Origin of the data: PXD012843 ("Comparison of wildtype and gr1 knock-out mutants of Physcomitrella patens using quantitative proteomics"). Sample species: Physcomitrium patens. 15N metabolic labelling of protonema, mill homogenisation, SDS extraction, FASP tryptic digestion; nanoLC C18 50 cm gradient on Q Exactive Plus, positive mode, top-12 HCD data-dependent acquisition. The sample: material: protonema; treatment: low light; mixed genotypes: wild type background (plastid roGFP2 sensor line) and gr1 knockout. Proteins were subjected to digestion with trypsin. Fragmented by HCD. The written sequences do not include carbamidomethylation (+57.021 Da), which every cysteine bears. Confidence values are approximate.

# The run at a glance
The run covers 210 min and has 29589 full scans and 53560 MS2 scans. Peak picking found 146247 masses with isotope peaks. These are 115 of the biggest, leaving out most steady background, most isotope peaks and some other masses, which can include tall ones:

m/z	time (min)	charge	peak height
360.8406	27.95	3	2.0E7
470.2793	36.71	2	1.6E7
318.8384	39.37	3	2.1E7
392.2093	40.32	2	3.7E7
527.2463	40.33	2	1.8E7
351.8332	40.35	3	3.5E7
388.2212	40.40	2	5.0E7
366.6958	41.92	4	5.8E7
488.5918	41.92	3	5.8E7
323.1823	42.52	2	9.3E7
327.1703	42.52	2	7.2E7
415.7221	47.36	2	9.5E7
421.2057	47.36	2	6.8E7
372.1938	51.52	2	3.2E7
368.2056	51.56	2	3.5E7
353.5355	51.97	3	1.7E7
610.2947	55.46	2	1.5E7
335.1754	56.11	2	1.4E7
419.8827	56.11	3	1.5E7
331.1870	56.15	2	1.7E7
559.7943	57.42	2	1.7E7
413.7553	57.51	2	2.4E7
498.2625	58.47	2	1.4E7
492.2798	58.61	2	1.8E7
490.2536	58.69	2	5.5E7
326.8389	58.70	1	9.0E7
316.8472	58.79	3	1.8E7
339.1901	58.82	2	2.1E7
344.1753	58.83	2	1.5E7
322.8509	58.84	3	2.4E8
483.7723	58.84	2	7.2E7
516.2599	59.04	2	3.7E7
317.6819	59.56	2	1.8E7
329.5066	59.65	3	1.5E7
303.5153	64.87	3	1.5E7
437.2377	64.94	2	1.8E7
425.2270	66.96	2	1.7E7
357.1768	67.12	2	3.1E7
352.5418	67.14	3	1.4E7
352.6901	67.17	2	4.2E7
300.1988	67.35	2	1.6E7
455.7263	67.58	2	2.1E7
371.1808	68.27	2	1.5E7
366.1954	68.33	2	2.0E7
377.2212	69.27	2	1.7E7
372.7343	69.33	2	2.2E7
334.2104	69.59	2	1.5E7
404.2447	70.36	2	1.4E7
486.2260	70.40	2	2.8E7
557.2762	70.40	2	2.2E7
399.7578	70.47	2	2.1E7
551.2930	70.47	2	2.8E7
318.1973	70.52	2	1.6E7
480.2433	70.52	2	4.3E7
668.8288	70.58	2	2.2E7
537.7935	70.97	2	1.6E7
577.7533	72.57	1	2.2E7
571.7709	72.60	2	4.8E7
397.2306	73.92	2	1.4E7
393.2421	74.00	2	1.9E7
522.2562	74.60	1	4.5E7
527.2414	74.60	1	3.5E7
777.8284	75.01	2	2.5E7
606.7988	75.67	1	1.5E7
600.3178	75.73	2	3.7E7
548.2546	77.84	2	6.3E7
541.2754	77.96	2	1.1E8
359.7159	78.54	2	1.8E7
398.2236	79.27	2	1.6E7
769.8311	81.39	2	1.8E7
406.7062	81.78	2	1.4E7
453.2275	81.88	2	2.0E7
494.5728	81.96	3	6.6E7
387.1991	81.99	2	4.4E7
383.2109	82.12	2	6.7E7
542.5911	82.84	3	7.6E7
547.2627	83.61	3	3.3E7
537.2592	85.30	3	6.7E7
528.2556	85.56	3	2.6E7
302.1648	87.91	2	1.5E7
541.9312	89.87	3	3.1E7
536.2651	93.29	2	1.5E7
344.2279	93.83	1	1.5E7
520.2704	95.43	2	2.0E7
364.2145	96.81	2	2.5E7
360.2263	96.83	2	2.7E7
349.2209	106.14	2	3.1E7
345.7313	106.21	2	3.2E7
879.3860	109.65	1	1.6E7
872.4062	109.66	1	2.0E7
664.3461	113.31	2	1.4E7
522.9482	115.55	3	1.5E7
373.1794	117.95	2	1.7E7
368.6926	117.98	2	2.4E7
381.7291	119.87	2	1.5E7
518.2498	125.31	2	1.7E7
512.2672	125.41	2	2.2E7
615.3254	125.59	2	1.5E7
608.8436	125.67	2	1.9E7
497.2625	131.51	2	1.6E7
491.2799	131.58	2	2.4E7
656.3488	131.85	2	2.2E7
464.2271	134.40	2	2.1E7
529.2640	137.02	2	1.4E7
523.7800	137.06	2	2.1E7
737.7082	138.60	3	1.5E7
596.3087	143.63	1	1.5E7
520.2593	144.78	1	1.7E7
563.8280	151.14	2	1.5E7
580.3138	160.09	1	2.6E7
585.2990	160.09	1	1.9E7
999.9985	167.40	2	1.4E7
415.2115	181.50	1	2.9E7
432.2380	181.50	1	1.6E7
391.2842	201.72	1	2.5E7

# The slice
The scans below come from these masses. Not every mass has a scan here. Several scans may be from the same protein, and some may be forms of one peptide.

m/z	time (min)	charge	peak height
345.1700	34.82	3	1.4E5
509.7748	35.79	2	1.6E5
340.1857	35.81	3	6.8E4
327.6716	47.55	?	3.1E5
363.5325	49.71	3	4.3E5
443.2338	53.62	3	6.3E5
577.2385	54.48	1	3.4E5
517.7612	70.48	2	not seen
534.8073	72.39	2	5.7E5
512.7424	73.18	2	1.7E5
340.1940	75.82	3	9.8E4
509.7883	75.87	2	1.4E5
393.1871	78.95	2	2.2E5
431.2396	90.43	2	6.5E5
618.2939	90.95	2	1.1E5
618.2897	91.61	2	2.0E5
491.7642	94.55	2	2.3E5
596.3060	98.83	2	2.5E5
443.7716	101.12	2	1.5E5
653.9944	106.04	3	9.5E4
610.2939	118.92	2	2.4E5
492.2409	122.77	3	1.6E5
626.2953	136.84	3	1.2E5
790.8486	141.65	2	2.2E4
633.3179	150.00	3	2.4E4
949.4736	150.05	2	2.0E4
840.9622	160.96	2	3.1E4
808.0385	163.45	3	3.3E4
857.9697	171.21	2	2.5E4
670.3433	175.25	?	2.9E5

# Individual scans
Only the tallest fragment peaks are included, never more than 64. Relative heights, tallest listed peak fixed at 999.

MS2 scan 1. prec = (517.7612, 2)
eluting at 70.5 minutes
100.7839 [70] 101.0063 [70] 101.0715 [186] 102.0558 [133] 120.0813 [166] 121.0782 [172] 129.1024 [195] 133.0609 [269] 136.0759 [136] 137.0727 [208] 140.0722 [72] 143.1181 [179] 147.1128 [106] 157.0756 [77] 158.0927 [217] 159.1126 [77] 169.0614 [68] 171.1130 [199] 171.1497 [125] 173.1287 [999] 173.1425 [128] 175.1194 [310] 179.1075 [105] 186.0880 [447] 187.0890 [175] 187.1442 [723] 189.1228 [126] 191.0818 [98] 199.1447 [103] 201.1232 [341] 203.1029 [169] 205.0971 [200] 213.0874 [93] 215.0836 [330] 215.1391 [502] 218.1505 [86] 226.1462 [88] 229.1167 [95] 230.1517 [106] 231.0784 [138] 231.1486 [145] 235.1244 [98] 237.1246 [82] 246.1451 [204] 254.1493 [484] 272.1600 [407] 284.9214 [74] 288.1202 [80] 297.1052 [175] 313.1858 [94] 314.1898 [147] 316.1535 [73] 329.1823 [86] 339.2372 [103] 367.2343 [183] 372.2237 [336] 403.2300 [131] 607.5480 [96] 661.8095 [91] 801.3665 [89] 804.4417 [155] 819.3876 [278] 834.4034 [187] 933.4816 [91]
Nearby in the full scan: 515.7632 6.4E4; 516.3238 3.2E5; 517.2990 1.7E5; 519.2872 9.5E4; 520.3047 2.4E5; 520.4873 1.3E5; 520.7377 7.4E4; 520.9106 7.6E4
What each peak is: y1 = 147.1128; y2 = 218.1505; y4 = 372.2237; y8 = 834.4034; y9 = 933.4816; b2 = 201.1232; b3 = 316.1535; y1-H2O = 129.1024; a2 = 173.1287; imm. E = 102.0558; imm. F = 120.0813
Suggested sequence: TVDEFAPGAK (75%)
Protein: Uncharacterized protein (LOC112286994, A9TTQ2), if the peptide is right

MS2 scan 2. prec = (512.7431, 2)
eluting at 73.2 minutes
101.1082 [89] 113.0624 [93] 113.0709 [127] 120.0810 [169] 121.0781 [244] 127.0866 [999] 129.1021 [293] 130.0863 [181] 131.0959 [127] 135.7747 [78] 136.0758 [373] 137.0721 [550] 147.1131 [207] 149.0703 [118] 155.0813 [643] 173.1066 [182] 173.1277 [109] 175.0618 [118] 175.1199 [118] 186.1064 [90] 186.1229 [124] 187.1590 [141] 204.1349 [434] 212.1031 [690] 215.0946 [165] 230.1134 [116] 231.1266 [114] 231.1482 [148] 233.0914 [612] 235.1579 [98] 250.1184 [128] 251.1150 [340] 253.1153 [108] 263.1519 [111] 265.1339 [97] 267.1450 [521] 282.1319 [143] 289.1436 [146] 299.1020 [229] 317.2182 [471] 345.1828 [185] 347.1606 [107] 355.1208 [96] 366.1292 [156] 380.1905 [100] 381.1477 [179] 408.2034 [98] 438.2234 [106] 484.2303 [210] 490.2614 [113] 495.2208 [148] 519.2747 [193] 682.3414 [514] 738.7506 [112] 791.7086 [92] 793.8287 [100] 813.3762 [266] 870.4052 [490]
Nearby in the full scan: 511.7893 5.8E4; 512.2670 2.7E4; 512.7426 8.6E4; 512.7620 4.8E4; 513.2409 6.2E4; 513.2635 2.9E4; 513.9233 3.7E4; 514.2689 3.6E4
What each peak is: y1 = 147.1131; y2 = 204.1349; y3 = 317.2182; y5 = 519.2747; y6 = 682.3414; y7 = 813.3762; y8 = 870.4052; y9++ = 484.2303; b2 = 155.0813; b3 = 212.1031; y1-H2O = 129.1021; y1-NH3 = 130.0863; y2-H2O = 186.1229; b2-H2O = 137.0721; a2 = 127.0866; internal YSD = 366.1292; imm. K = 101.1082; imm. Y = 136.0758
Suggested sequence: GPGMYSDIGK (99%)
Protein: Uncharacterized protein (LOC112286994, A9TTQ2)

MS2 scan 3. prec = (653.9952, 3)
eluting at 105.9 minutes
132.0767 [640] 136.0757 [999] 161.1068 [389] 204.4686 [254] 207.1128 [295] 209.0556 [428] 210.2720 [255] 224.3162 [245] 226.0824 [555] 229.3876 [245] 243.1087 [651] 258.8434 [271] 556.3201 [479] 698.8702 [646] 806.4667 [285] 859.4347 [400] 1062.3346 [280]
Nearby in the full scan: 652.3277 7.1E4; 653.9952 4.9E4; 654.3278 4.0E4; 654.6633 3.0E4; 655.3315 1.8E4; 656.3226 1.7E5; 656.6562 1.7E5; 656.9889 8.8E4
What each peak is: y5 = 556.3201; y7 = 806.4667; y12++ = 698.8702; y15++ = 859.4347; b2 = 243.1087; b2-NH3 = 226.0824; imm. Y = 136.0757
Suggested sequence: NQSAYAVYQEHLANRPV (90%)
Protein: glutamate synthase (ferredoxin) (LOC112286024, A0A7I4EPB0)

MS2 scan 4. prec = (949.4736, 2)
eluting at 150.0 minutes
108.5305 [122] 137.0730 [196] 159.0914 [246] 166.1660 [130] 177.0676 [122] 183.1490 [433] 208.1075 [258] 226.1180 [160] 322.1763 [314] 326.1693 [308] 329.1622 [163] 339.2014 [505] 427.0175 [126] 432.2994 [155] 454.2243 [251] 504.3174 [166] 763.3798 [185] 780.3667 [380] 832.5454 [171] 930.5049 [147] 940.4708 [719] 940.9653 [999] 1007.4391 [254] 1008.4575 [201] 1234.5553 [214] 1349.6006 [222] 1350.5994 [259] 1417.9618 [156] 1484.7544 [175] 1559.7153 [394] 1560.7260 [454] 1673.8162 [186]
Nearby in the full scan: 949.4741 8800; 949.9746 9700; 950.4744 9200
What each peak is: y7 = 763.3798; y9 = 1007.4391; y11 = 1234.5553; y12 = 1349.6006; y14 = 1559.7153; y14++ = 780.3667; b2 = 226.1180; b3 = 339.2014; b2-H2O = 208.1075; b3-NH3 = 322.1763; parent-H2O++ = 940.4708; parent-NH3++ = 940.9653; internal PID = 326.1693; internal PIDQ = 454.2243; y12 M+1 = 1350.5994; y14 M+1 = 1560.7260
Suggested sequence: QPIPIDQVEDASGIMER (90%)
Protein: glutamate synthase (ferredoxin) (LOC112286024, A0A7I4EPB0)

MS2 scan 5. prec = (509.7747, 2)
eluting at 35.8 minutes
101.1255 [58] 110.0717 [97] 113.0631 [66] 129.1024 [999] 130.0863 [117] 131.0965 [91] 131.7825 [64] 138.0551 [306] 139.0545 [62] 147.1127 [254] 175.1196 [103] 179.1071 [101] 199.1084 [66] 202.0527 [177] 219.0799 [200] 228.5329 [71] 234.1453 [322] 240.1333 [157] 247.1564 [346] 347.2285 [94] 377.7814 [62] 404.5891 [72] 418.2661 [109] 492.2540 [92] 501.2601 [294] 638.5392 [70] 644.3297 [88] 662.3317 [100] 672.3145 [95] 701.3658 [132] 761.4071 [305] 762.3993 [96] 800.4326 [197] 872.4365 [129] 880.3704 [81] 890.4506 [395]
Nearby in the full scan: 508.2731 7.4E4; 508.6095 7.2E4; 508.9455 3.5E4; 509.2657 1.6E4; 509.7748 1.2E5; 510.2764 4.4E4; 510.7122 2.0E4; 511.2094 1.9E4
What each peak is: y1 = 147.1127; y2 = 234.1453; y3 = 347.2285; y4 = 418.2661; y6 = 662.3317; y7 = 761.4071; y8 = 890.4506; b6 = 672.3145; b8 = 872.4365; y1-H2O = 129.1024; y1-NH3 = 130.0863; y6-H2O = 644.3297; b2-H2O = 240.1333; parent-NH3++ = 501.2601
Suggested sequence: KEVEDALSK (99%)
Protein: Pyruvate dehydrogenase E1 component subunit alpha (LOC112280645, A0A7I4DNF0)

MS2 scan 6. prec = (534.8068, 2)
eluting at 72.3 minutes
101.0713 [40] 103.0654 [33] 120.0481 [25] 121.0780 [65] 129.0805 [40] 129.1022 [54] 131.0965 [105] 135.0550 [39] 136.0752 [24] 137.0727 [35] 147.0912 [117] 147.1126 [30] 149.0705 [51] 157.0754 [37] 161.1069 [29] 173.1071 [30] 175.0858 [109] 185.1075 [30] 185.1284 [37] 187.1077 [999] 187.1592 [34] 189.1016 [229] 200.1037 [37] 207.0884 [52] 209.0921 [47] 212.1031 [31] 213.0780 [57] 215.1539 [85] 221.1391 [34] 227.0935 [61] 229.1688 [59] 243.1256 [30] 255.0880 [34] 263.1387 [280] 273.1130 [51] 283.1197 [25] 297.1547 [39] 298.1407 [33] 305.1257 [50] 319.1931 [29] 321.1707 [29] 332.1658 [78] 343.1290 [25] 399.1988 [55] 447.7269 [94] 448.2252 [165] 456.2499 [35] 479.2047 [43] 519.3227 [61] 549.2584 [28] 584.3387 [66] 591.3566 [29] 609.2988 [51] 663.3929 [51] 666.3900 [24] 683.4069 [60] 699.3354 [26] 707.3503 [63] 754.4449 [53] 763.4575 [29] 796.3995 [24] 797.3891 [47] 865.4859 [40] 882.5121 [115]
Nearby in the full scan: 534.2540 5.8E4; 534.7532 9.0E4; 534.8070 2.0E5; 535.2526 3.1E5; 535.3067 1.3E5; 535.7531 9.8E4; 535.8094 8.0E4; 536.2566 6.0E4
What each peak is: y2 = 187.1077; b5 = 584.3387; b6 = 683.4069; b7 = 754.4449; b8 = 882.5121; y3-H2O = 297.1547; y3-NH3 = 298.1407; b8-NH3 = 865.4859; imm. Q = 101.0713
Suggested sequence: KVENLVAQPA (90%)
Protein: glutamate synthase (ferredoxin) (LOC112286024, A0A7I4EPB0)

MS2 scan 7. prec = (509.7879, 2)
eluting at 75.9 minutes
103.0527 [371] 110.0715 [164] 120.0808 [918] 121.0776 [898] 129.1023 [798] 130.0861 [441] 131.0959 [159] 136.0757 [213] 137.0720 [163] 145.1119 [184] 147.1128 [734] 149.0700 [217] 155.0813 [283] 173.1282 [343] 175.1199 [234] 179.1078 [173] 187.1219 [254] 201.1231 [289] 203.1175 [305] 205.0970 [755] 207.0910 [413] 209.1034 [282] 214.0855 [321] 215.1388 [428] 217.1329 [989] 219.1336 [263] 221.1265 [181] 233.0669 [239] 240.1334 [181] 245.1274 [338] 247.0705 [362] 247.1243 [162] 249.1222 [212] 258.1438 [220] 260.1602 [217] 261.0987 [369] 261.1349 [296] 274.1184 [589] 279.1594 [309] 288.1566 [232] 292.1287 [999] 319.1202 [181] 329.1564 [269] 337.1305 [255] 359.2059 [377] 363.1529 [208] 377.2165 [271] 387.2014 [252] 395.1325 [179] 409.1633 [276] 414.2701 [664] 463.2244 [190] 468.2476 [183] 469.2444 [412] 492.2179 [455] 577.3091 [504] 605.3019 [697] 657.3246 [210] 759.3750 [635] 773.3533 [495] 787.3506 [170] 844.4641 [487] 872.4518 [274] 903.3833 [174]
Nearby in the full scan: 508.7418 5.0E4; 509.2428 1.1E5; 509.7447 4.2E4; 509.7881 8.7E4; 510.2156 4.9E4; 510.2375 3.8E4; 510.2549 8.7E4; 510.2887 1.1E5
What each peak is: y1 = 147.1128; y4 = 414.2701; b3 = 329.1564; b4 = 492.2179; b5 = 605.3019; b7 = 759.3750; b8 = 872.4518; y1-H2O = 129.1023; y1-NH3 = 130.0861; a5 = 577.3091; a8 = 844.4641; imm. Y = 136.0757
Suggested sequence: RGDYIPGLK (95%)
Protein: Pyruvate dehydrogenase E1 component subunit alpha (LOC112280645, A0A7I4DNF0)

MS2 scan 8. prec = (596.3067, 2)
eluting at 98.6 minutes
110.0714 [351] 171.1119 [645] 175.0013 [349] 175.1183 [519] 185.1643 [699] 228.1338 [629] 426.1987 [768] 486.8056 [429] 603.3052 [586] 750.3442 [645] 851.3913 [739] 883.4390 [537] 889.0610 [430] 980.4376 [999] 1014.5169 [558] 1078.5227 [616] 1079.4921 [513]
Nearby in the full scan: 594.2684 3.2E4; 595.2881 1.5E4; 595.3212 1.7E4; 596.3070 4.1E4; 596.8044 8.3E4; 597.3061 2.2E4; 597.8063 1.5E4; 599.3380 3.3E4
What each peak is: y1 = 175.1183; y5 = 603.3052; y6 = 750.3442; y7 = 851.3913; y7++ = 426.1987; y10 = 1078.5227; b2 = 171.1119; b3 = 228.1338; y10-CH4SO = 1014.5169
Suggested sequence: IGGLTM[Oxidation]DELAR (99%)
Protein: glutamate synthase (ferredoxin) (LOC112286024, A0A7I4EPB0)

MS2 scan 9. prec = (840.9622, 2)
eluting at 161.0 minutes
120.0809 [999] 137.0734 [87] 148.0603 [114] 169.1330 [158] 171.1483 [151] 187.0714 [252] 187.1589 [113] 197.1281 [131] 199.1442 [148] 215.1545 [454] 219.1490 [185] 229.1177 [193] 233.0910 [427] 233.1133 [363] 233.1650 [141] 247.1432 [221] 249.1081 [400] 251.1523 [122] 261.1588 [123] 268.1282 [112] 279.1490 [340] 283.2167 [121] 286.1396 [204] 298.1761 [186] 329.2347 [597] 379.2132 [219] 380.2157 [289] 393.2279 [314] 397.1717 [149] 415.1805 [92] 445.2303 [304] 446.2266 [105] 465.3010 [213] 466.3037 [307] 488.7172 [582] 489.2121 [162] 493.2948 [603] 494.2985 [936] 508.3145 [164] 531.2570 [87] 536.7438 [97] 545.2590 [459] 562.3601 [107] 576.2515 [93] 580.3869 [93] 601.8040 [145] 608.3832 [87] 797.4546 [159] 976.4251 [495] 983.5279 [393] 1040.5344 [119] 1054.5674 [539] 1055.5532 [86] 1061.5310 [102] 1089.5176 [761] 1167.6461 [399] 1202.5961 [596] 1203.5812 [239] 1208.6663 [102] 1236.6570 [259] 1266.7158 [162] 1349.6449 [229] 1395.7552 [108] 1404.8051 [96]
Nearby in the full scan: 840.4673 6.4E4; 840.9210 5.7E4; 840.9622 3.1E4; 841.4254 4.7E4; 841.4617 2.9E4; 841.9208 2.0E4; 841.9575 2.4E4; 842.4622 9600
What each peak is: y1 = 148.0603; y2 = 249.1081; y4 = 445.2303; y7 = 797.4546; y8 = 983.5279; y9 = 1054.5674; y10 = 1167.6461; y11 = 1266.7158; y12 = 1395.7552; b2 = 187.0714; b3 = 286.1396; b4 = 415.1805; b9 = 1040.5344; b11 = 1236.6570; b3-H2O = 268.1282; b4-H2O = 397.1717; internal PVT = 298.1761; internal PVPVT = 494.2985
Suggested sequence: EGVEVLAWRPVPVTE (90%)
Protein: glutamate synthase (ferredoxin) (LOC112286024, A0A7I4EPB0)

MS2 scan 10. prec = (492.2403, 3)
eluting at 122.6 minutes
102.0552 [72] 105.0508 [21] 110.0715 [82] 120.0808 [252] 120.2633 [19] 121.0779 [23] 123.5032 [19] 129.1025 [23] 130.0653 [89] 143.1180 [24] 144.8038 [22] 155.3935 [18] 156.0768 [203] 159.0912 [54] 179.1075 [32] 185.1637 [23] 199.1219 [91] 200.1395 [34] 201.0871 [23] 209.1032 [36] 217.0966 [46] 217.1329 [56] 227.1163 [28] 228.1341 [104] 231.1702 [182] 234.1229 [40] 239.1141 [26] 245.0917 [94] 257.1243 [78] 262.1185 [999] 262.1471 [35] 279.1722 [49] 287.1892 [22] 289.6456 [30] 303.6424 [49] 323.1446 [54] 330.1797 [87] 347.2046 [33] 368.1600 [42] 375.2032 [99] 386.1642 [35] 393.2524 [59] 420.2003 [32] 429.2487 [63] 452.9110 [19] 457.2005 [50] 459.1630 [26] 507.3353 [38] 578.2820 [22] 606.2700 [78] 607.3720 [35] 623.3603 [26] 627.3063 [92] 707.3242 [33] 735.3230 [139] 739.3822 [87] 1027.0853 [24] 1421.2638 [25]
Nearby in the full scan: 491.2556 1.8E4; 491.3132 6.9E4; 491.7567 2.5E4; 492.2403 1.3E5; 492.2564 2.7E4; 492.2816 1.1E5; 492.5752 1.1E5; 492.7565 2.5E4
What each peak is: y1 = 156.0768; y2 = 257.1243; y3 = 386.1642; y4 = 457.2005; y6 = 627.3063; b2 = 209.1032; b4 = 323.1446; b5 = 420.2003; b6 = 606.2700; b6++ = 303.6424; b7 = 735.3230; b7++ = 368.1600; y2-H2O = 239.1141; a6 = 578.2820; a7 = 707.3242; imm. E = 102.0552; imm. H = 110.0715; imm. W = 159.0912
Suggested sequence: HAGGPWELGLAETH (99%)
Protein: glutamate synthase (ferredoxin) (LOC112286024, A0A7I4EPB0)

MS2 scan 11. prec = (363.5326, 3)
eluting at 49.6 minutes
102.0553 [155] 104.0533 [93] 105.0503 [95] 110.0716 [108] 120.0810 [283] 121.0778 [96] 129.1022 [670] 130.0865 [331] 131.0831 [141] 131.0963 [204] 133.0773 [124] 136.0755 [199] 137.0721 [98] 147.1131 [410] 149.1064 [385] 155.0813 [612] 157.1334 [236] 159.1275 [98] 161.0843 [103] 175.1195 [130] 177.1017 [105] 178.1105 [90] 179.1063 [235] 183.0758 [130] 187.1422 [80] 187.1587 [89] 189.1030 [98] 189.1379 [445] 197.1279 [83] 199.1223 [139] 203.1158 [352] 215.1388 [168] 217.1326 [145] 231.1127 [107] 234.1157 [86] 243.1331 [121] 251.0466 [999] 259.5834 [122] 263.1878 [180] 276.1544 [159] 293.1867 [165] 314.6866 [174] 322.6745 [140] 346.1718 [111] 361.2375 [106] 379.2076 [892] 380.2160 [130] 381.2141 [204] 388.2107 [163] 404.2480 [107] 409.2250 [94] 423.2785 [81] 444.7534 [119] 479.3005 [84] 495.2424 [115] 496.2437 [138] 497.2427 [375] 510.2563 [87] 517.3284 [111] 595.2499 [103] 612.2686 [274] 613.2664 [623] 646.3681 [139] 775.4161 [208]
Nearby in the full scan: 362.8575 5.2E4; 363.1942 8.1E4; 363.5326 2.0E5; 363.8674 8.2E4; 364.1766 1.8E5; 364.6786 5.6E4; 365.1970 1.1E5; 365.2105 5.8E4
What each peak is: y1 = 147.1131; y2 = 276.1544; y3 = 404.2480; y4 = 517.3284; y5 = 646.3681; y6 = 775.4161; y6++ = 388.2107; y7++ = 444.7534; y1-H2O = 129.1022; y1-NH3 = 130.0865; y5-H2O++ = 314.6866; y6-H2O++ = 379.2076; b2-H2O = 183.0758; a1 = 102.0553
Suggested sequence: EAIEELKEK (99%)
Protein: Uncharacterized protein (LOC112292877, A0A7I4CWX9)

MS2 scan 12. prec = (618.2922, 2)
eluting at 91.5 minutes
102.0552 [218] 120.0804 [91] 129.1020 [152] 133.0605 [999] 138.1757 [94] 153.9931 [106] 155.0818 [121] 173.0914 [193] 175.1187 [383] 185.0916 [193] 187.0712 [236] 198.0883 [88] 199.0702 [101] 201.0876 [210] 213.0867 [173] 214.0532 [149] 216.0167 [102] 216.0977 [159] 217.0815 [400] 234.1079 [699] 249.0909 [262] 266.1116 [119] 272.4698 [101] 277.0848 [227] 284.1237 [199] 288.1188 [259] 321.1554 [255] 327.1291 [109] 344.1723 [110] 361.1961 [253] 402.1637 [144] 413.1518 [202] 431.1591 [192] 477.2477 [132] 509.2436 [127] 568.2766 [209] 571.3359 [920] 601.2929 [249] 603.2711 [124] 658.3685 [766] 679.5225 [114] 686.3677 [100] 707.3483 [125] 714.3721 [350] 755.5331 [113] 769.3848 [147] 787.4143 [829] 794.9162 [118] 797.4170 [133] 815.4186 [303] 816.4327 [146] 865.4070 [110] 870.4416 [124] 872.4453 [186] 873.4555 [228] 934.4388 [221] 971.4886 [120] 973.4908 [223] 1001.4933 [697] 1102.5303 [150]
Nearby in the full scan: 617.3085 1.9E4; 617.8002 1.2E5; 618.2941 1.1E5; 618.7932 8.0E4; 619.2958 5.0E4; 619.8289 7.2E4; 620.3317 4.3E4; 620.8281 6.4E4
What each peak is: y1 = 175.1187; y2 = 361.1961; y4 = 571.3359; y5 = 658.3685; y6 = 787.4143; y7 = 934.4388; b2 = 201.0876; y2-NH3 = 344.1723; y8-H2O++ = 509.2436; b3-H2O = 284.1237; b4-H2O = 431.1591; a1 = 102.0552; a2 = 173.0914
Suggested sequence: EATM[Oxidation]ESPIWR (99%)
Protein: glutamate synthase (ferredoxin) (LOC112286024, A0A7I4EPB0)

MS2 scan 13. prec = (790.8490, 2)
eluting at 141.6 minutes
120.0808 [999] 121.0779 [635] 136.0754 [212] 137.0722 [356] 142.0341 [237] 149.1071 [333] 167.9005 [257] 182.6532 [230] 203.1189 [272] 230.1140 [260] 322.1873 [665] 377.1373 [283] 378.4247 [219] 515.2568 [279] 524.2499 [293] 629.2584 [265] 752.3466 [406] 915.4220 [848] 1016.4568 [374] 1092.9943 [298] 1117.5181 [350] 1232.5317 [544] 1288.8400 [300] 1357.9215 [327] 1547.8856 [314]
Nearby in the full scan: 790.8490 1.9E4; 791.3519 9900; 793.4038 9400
What each peak is: y2 = 322.1873; y4 = 524.2499; y6 = 752.3466; y7 = 915.4220; y8 = 1016.4568; y9 = 1117.5181; y10 = 1232.5317; imm. F = 120.0808; imm. Y = 136.0754
Suggested sequence: GGSFDTTYLDSDFR (99%)
Protein: Plastid lipid-associated protein/fibrillin conserved domain-containing protein (LOC112288559, A0A2K1JV15)

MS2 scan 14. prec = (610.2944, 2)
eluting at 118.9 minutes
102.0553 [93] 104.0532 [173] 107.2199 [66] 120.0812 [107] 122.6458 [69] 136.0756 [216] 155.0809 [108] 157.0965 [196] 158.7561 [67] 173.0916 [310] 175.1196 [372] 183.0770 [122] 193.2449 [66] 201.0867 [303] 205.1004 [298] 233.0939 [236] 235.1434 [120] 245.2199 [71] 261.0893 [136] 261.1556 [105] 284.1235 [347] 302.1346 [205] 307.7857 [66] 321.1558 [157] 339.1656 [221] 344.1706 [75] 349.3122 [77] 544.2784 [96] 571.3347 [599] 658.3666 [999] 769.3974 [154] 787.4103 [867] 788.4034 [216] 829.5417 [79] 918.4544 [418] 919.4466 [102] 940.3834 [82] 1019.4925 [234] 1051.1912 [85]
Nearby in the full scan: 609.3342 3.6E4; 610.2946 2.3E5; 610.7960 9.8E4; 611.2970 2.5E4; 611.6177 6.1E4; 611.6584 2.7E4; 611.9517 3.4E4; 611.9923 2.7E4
Against scan 12, this peptide measures about 16.00 Da lighter. The peaks in common include scan 12's b2, y1, y4, y5 and y6. Moved by the same mass: scan 12's y7 to 918.4544.
What each peak is: y1 = 175.1196; y4 = 571.3347; y5 = 658.3666; y6 = 787.4103; y7 = 918.4544; y8 = 1019.4925; b2 = 201.0867; b3 = 302.1346; y2-NH3 = 344.1706; y6-H2O = 769.3974; b2-H2O = 183.0770; b3-H2O = 284.1235; a1 = 102.0553; a2 = 173.0916; internal TM-CO = 205.1004; internal TM = 233.0939; internal ME = 261.0893; imm. M = 104.0532
Suggested sequence: EATMESPIWR (99%)
Protein: glutamate synthase (ferredoxin) (LOC112286024, A0A7I4EPB0)

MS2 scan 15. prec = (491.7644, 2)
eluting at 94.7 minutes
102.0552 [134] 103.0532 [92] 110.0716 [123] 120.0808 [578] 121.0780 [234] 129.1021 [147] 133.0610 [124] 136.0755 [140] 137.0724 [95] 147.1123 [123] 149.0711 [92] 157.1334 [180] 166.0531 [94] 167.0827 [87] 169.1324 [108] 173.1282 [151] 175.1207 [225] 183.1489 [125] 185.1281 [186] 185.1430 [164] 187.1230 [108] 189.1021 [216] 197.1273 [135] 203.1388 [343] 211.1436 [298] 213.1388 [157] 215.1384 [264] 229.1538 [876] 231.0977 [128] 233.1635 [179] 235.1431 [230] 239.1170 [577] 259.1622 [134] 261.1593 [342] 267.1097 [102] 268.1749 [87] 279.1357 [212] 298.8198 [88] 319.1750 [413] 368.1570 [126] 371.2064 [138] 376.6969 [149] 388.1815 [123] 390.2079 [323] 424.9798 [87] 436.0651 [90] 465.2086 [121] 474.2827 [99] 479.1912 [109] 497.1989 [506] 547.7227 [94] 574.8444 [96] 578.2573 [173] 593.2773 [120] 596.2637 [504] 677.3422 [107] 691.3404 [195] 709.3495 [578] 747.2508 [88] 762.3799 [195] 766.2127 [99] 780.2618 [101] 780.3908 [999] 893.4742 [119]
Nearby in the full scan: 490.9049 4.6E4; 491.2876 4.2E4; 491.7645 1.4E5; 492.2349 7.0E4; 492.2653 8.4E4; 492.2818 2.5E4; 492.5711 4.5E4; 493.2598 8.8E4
What each peak is: y2 = 203.1388; b2 = 231.0977; b3 = 368.1570; b4 = 497.1989; b5 = 596.2637; b6 = 709.3495; b7 = 780.3908; b8 = 893.4742; y2-H2O = 185.1281; b4-H2O = 479.1912; b5-H2O = 578.2573; b6-H2O = 691.3404; b7-H2O = 762.3799; a1 = 102.0552; imm. H = 110.0716
Suggested sequence: ETHEVIAIA (99%)
Protein: glutamate synthase (ferredoxin) (LOC112286024, A0A7I4EPB0)

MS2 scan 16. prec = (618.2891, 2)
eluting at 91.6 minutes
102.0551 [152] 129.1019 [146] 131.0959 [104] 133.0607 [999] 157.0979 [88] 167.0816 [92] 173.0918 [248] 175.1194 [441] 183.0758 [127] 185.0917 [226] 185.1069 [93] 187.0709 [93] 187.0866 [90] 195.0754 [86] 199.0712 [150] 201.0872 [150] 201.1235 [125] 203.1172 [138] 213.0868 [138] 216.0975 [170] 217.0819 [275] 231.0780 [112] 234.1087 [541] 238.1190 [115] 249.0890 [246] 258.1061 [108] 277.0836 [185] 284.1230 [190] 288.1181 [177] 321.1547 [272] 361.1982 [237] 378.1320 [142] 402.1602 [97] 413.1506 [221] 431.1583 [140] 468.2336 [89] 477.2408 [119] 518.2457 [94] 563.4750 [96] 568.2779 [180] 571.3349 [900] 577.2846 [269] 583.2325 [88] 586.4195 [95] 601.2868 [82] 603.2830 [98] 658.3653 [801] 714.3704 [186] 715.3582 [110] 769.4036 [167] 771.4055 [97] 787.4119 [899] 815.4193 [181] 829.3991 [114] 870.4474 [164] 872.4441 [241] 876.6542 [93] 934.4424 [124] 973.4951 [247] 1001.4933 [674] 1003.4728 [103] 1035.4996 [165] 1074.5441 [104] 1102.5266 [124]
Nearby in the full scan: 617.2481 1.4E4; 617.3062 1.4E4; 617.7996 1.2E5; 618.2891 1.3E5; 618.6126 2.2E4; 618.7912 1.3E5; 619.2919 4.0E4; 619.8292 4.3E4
Same precursor as scan 12 and at about the same time. Recurring here: that scan's b2, y1, y2, y4, y5, y6 and y7.
What each peak is: y1 = 175.1194; y2 = 361.1982; y4 = 571.3349; y5 = 658.3653; y6 = 787.4119; y7 = 934.4424; y8 = 1035.4996; y8++ = 518.2457; b2 = 201.0872; y6-H2O = 769.4036; y7-CH4SO = 870.4474; b2-H2O = 183.0758; b3-H2O = 284.1230; b4-H2O = 431.1583; a1 = 102.0551; a2 = 173.0918; internal TM[Oxidation]E = 378.1320
Suggested sequence: EATM[Oxidation]ESPIWR (99%)
Protein: glutamate synthase (ferredoxin) (LOC112286024, A0A7I4EPB0)

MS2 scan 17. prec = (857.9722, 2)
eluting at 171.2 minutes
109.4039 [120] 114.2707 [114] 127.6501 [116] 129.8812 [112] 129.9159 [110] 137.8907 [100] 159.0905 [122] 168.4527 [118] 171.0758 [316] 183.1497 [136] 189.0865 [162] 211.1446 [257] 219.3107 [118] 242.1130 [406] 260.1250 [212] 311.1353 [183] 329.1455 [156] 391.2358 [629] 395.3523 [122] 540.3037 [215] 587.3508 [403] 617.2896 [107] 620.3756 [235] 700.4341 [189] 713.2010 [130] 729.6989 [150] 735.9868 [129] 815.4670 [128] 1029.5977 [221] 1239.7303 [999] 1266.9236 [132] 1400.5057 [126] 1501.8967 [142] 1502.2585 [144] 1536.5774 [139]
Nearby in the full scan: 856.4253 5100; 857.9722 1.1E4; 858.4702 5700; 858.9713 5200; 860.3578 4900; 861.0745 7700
What each peak is: y3 = 391.2358; y5 = 587.3508; y6 = 700.4341; y7 = 815.4670; y9 = 1029.5977; y11 = 1239.7303; y11++ = 620.3756; b2 = 189.0865; b3 = 260.1250; b2-H2O = 171.0758; b3-H2O = 242.1130; b4-H2O = 329.1455; internal PI-CO = 183.1497; internal PI = 211.1446; internal PITLD = 540.3037
Suggested sequence: STASEPITLDIPVPFK (99%)
Protein: Pyruvate dehydrogenase E1 component subunit alpha (LOC112280645, A0A7I4DNF0)

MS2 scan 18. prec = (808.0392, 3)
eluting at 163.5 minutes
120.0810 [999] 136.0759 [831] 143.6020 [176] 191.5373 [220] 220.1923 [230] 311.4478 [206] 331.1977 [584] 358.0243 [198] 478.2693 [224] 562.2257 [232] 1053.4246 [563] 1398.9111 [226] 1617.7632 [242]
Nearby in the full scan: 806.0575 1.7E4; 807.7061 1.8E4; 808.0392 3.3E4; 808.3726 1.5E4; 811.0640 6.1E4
What each peak is: y3 = 331.1977; y4 = 478.2693; y9 = 1053.4246; imm. F = 120.0810; imm. Y = 136.0759
Suggested sequence: NVAAGM[Oxidation]TGGLGYFLDEDDTFPSK via the M+1 peak (60%)
Protein: glutamate synthase (ferredoxin) (LOC112286024, A0A7I4EPB0), if the peptide is right

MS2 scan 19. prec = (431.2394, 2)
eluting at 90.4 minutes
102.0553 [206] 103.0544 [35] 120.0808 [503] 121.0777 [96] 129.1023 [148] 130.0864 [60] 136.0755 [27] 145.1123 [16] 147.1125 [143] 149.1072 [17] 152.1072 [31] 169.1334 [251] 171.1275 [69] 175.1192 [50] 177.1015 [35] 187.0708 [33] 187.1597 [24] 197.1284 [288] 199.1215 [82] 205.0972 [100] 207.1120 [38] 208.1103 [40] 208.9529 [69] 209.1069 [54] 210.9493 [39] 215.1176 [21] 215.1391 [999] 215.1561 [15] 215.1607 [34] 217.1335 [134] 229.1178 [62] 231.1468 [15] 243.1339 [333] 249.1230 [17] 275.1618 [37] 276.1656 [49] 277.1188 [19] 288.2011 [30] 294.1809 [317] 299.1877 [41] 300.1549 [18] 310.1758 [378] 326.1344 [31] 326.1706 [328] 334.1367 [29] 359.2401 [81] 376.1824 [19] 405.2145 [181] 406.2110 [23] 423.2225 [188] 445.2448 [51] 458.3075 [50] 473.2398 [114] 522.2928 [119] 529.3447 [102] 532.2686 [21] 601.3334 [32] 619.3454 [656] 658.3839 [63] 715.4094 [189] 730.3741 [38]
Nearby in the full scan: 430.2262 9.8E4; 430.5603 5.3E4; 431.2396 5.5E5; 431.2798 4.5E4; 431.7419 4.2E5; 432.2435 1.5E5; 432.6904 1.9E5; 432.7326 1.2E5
What each peak is: y1 = 147.1125; y2 = 294.1809; y3 = 423.2225; y4 = 522.2928; y5 = 619.3454; y5++ = 310.1758; b2 = 243.1339; y1-H2O = 129.1023; y1-NH3 = 130.0864; y3-H2O = 405.2145; y5-H2O = 601.3334; y6-H2O = 730.3741; a2 = 215.1391; internal PV-CO = 169.1334; internal PV = 197.1284; internal VE = 229.1178; internal EF-CO = 249.1230; internal EF = 277.1188; internal EPV = 326.1706; internal PVEF = 473.2398; imm. E = 102.0553; imm. F = 120.0808
Suggested sequence: LEPVEFK (98%)
Protein: glutamate synthase (ferredoxin) (LOC112286024, A0A7I4EPB0)

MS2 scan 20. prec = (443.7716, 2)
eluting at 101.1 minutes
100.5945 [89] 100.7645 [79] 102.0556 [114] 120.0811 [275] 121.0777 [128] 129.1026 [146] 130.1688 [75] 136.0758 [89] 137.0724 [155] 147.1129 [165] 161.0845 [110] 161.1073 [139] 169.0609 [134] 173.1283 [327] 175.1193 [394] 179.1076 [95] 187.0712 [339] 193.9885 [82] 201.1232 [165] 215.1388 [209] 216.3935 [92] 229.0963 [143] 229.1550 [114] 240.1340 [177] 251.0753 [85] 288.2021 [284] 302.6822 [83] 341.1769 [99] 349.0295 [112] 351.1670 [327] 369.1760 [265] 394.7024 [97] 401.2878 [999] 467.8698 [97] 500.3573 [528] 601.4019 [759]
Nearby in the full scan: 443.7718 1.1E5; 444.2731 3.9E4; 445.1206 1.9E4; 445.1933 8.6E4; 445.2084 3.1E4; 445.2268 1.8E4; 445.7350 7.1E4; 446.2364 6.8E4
What each peak is: y1 = 175.1193; y2 = 288.2021; y3 = 401.2878; y4 = 500.3573; y5 = 601.4019; b2 = 187.0712; b2-H2O = 169.0609; b4-H2O = 369.1760; a1 = 102.0556; internal VT-CO = 173.1283; internal VT = 201.1232
Suggested sequence: EGVTVILR (99%)
Protein: Single-stranded DNA binding protein Ssb-like OB fold domain-containing protein (LOC112283445, A9TST7)

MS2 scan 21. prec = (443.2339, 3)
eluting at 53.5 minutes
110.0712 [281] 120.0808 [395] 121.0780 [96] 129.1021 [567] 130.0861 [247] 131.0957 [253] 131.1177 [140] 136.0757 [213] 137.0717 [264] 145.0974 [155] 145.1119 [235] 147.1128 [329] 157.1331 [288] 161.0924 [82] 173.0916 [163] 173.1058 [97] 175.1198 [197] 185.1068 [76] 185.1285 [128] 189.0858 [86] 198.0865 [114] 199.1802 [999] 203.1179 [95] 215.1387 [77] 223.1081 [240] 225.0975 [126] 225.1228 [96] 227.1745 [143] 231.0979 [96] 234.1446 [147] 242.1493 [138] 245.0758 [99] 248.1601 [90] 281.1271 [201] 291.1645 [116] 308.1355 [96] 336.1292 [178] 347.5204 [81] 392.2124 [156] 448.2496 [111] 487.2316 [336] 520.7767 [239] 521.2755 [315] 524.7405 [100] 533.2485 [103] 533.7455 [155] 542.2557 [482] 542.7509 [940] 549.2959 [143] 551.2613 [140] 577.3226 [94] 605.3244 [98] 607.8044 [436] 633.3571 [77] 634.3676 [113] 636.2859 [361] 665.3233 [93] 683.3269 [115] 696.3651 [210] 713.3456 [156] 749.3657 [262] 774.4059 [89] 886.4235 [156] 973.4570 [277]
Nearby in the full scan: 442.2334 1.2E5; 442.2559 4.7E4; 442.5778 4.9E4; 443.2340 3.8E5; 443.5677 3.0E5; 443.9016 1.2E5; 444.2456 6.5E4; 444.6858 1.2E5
What each peak is: y1 = 147.1128; y2 = 234.1446; y3 = 291.1645; y4 = 392.2124; y6 = 636.2859; y7 = 749.3657; y8 = 886.4235; y9 = 973.4570; y9++ = 487.2316; y10++ = 551.2613; y11++ = 607.8044; b2 = 227.1745; y1-H2O = 129.1021; y1-NH3 = 130.0861; y10-H2O++ = 542.2557; y10-NH3++ = 542.7509; a2 = 199.1802; internal SH = 225.0975; internal ET = 231.0979; internal LQ = 242.1493; internal DE = 245.0758; imm. H = 110.0712
Suggested sequence: LLQSHLDETGSK (99%)
Protein: glutamate synthase (ferredoxin) (LOC112286024, A0A7I4EPB0)

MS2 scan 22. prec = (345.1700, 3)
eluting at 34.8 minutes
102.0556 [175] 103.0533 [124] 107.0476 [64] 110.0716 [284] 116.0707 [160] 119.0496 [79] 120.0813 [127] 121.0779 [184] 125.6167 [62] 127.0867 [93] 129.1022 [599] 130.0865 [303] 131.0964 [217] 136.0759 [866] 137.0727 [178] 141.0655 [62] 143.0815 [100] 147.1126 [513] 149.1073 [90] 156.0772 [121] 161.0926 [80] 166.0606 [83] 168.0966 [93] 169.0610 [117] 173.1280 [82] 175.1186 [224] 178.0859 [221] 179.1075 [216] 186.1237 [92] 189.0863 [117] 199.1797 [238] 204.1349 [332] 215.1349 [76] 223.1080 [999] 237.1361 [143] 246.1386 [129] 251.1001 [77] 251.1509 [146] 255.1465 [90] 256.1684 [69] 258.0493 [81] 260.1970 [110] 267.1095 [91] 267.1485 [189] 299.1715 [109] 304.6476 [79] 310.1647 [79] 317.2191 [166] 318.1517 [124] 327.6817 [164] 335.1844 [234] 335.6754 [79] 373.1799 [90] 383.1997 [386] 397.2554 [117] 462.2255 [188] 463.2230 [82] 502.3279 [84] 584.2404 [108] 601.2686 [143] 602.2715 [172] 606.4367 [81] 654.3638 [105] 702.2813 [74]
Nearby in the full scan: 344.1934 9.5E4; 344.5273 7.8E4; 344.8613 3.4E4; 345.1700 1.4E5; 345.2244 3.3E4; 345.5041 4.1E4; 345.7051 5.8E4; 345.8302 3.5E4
What each peak is: y1 = 147.1126; y2 = 260.1970; y3 = 397.2554; y5++ = 299.1715; y6++ = 327.6817; b2 = 251.1001; y1-H2O = 129.1022; y1-NH3 = 130.0865; y7-H2O++ = 383.1997; a2 = 223.1080; imm. E = 102.0556; imm. H = 110.0716; imm. Y = 136.0759
Suggested sequence: SYEGAEHLK (90%)
Protein: Glutaredoxin-dependent peroxiredoxin (LOC112274448, A0A2K1L278)

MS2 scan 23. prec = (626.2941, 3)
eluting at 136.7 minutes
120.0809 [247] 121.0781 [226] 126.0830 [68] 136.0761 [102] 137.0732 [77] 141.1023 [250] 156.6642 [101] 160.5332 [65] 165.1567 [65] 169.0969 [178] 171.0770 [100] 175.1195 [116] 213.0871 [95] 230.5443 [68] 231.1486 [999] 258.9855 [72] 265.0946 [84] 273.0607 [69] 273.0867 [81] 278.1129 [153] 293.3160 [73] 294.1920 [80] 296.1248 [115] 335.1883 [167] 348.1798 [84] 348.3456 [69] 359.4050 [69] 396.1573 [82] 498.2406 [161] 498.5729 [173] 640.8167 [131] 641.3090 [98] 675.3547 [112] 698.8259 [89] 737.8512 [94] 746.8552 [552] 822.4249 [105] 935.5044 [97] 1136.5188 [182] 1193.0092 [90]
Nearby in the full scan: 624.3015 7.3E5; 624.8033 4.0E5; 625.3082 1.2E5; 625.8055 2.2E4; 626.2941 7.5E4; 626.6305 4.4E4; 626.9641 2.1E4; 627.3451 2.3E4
What each peak is: y1 = 175.1195; y5 = 675.3547; y6 = 822.4249; y7 = 935.5044; y10++ = 640.8167; y12++ = 746.8552; y12-H2O++ = 737.8512; b3-H2O = 296.1248; imm. F = 120.0809; imm. Y = 136.0761
Suggested sequence: ESPAPDSEELFSHIYR (90%)
Protein: a variant or close relative of Pyruvate dehydrogenase E1 component subunit alpha (LOC112280645, A0A7I4DNF0)

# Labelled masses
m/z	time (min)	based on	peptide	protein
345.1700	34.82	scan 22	SYEGAEHLK	Glutaredoxin-dependent peroxiredoxin (A0A2K1L278)
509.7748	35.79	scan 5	KEVEDALSK	Pyruvate dehydrogenase E1 component subunit alpha (A0A7I4DNF0)
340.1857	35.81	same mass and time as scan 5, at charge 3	KEVEDALSK	Pyruvate dehydrogenase E1 component subunit alpha (A0A7I4DNF0)
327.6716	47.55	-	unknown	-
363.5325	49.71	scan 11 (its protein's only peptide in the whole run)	EAIEELKEK	Uncharacterized protein (A0A7I4CWX9) (rests on one peptide)
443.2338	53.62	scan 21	LLQSHLDETGSK	glutamate synthase (ferredoxin) (A0A7I4EPB0)
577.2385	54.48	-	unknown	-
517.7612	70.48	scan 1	TVDEFAPGAK (uncertain)	Uncharacterized protein (A9TTQ2), if the peptide is right
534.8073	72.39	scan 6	KVENLVAQPA	glutamate synthase (ferredoxin) (A0A7I4EPB0)
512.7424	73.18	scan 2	GPGMYSDIGK	Uncharacterized protein (A9TTQ2)
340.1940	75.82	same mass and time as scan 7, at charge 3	RGDYIPGLK	Pyruvate dehydrogenase E1 component subunit alpha (A0A7I4DNF0)
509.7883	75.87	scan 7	RGDYIPGLK	Pyruvate dehydrogenase E1 component subunit alpha (A0A7I4DNF0)
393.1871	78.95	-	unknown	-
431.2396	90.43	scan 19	LEPVEFK	glutamate synthase (ferredoxin) (A0A7I4EPB0)
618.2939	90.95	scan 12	EATM[Oxidation]ESPIWR	glutamate synthase (ferredoxin) (A0A7I4EPB0)
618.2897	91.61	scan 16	EATM[Oxidation]ESPIWR	glutamate synthase (ferredoxin) (A0A7I4EPB0)
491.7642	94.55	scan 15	ETHEVIAIA	glutamate synthase (ferredoxin) (A0A7I4EPB0)
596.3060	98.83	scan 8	IGGLTM[Oxidation]DELAR	glutamate synthase (ferredoxin) (A0A7I4EPB0)
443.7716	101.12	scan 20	EGVTVILR	Single-stranded DNA binding protein Ssb-like OB fold domain-containing protein (A9TST7)
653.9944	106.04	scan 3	NQSAYAVYQEHLANRPV	glutamate synthase (ferredoxin) (A0A7I4EPB0)
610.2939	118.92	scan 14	EATMESPIWR	glutamate synthase (ferredoxin) (A0A7I4EPB0)
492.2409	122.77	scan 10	HAGGPWELGLAETH	glutamate synthase (ferredoxin) (A0A7I4EPB0)
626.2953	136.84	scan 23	ESPAPDSEELFSHIYR	a variant or close relative of Pyruvate dehydrogenase E1 component subunit alpha (A0A7I4DNF0)
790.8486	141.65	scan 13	GGSFDTTYLDSDFR	Plastid lipid-associated protein/fibrillin conserved domain-containing protein (A0A2K1JV15)
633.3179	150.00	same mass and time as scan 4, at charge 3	QPIPIDQVEDASGIMER	glutamate synthase (ferredoxin) (A0A7I4EPB0)
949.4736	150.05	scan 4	QPIPIDQVEDASGIMER	glutamate synthase (ferredoxin) (A0A7I4EPB0)
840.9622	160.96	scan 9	EGVEVLAWRPVPVTE	glutamate synthase (ferredoxin) (A0A7I4EPB0)
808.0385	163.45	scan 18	NVAAGM[Oxidation]TGGLGYFLDEDDTFPSK via the M+1 peak (uncertain)	glutamate synthase (ferredoxin) (A0A7I4EPB0), if the peptide is right
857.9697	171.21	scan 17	STASEPITLDIPVPFK	Pyruvate dehydrogenase E1 component subunit alpha (A0A7I4DNF0)
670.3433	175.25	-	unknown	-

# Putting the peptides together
- Scans 3, 4, 6, 8, 9, 10, 12, 14, 15, 16, 19 and 21: 10 peptides of glutamate synthase (ferredoxin) (LOC112286024, A0A7I4EPB0). These scans cover residues 209-223, 358-367, 540-546, 867-877, 928-944, 958-974, 988-996, 1179-1192, 1568-1579 and 1617-1626 of its 1648 residues. Scan 18 may belong here too.
- Scans 5, 7, 17 and 23: 4 peptides of Pyruvate dehydrogenase E1 component subunit alpha (LOC112280645, A0A7I4DNF0) or of its close relatives.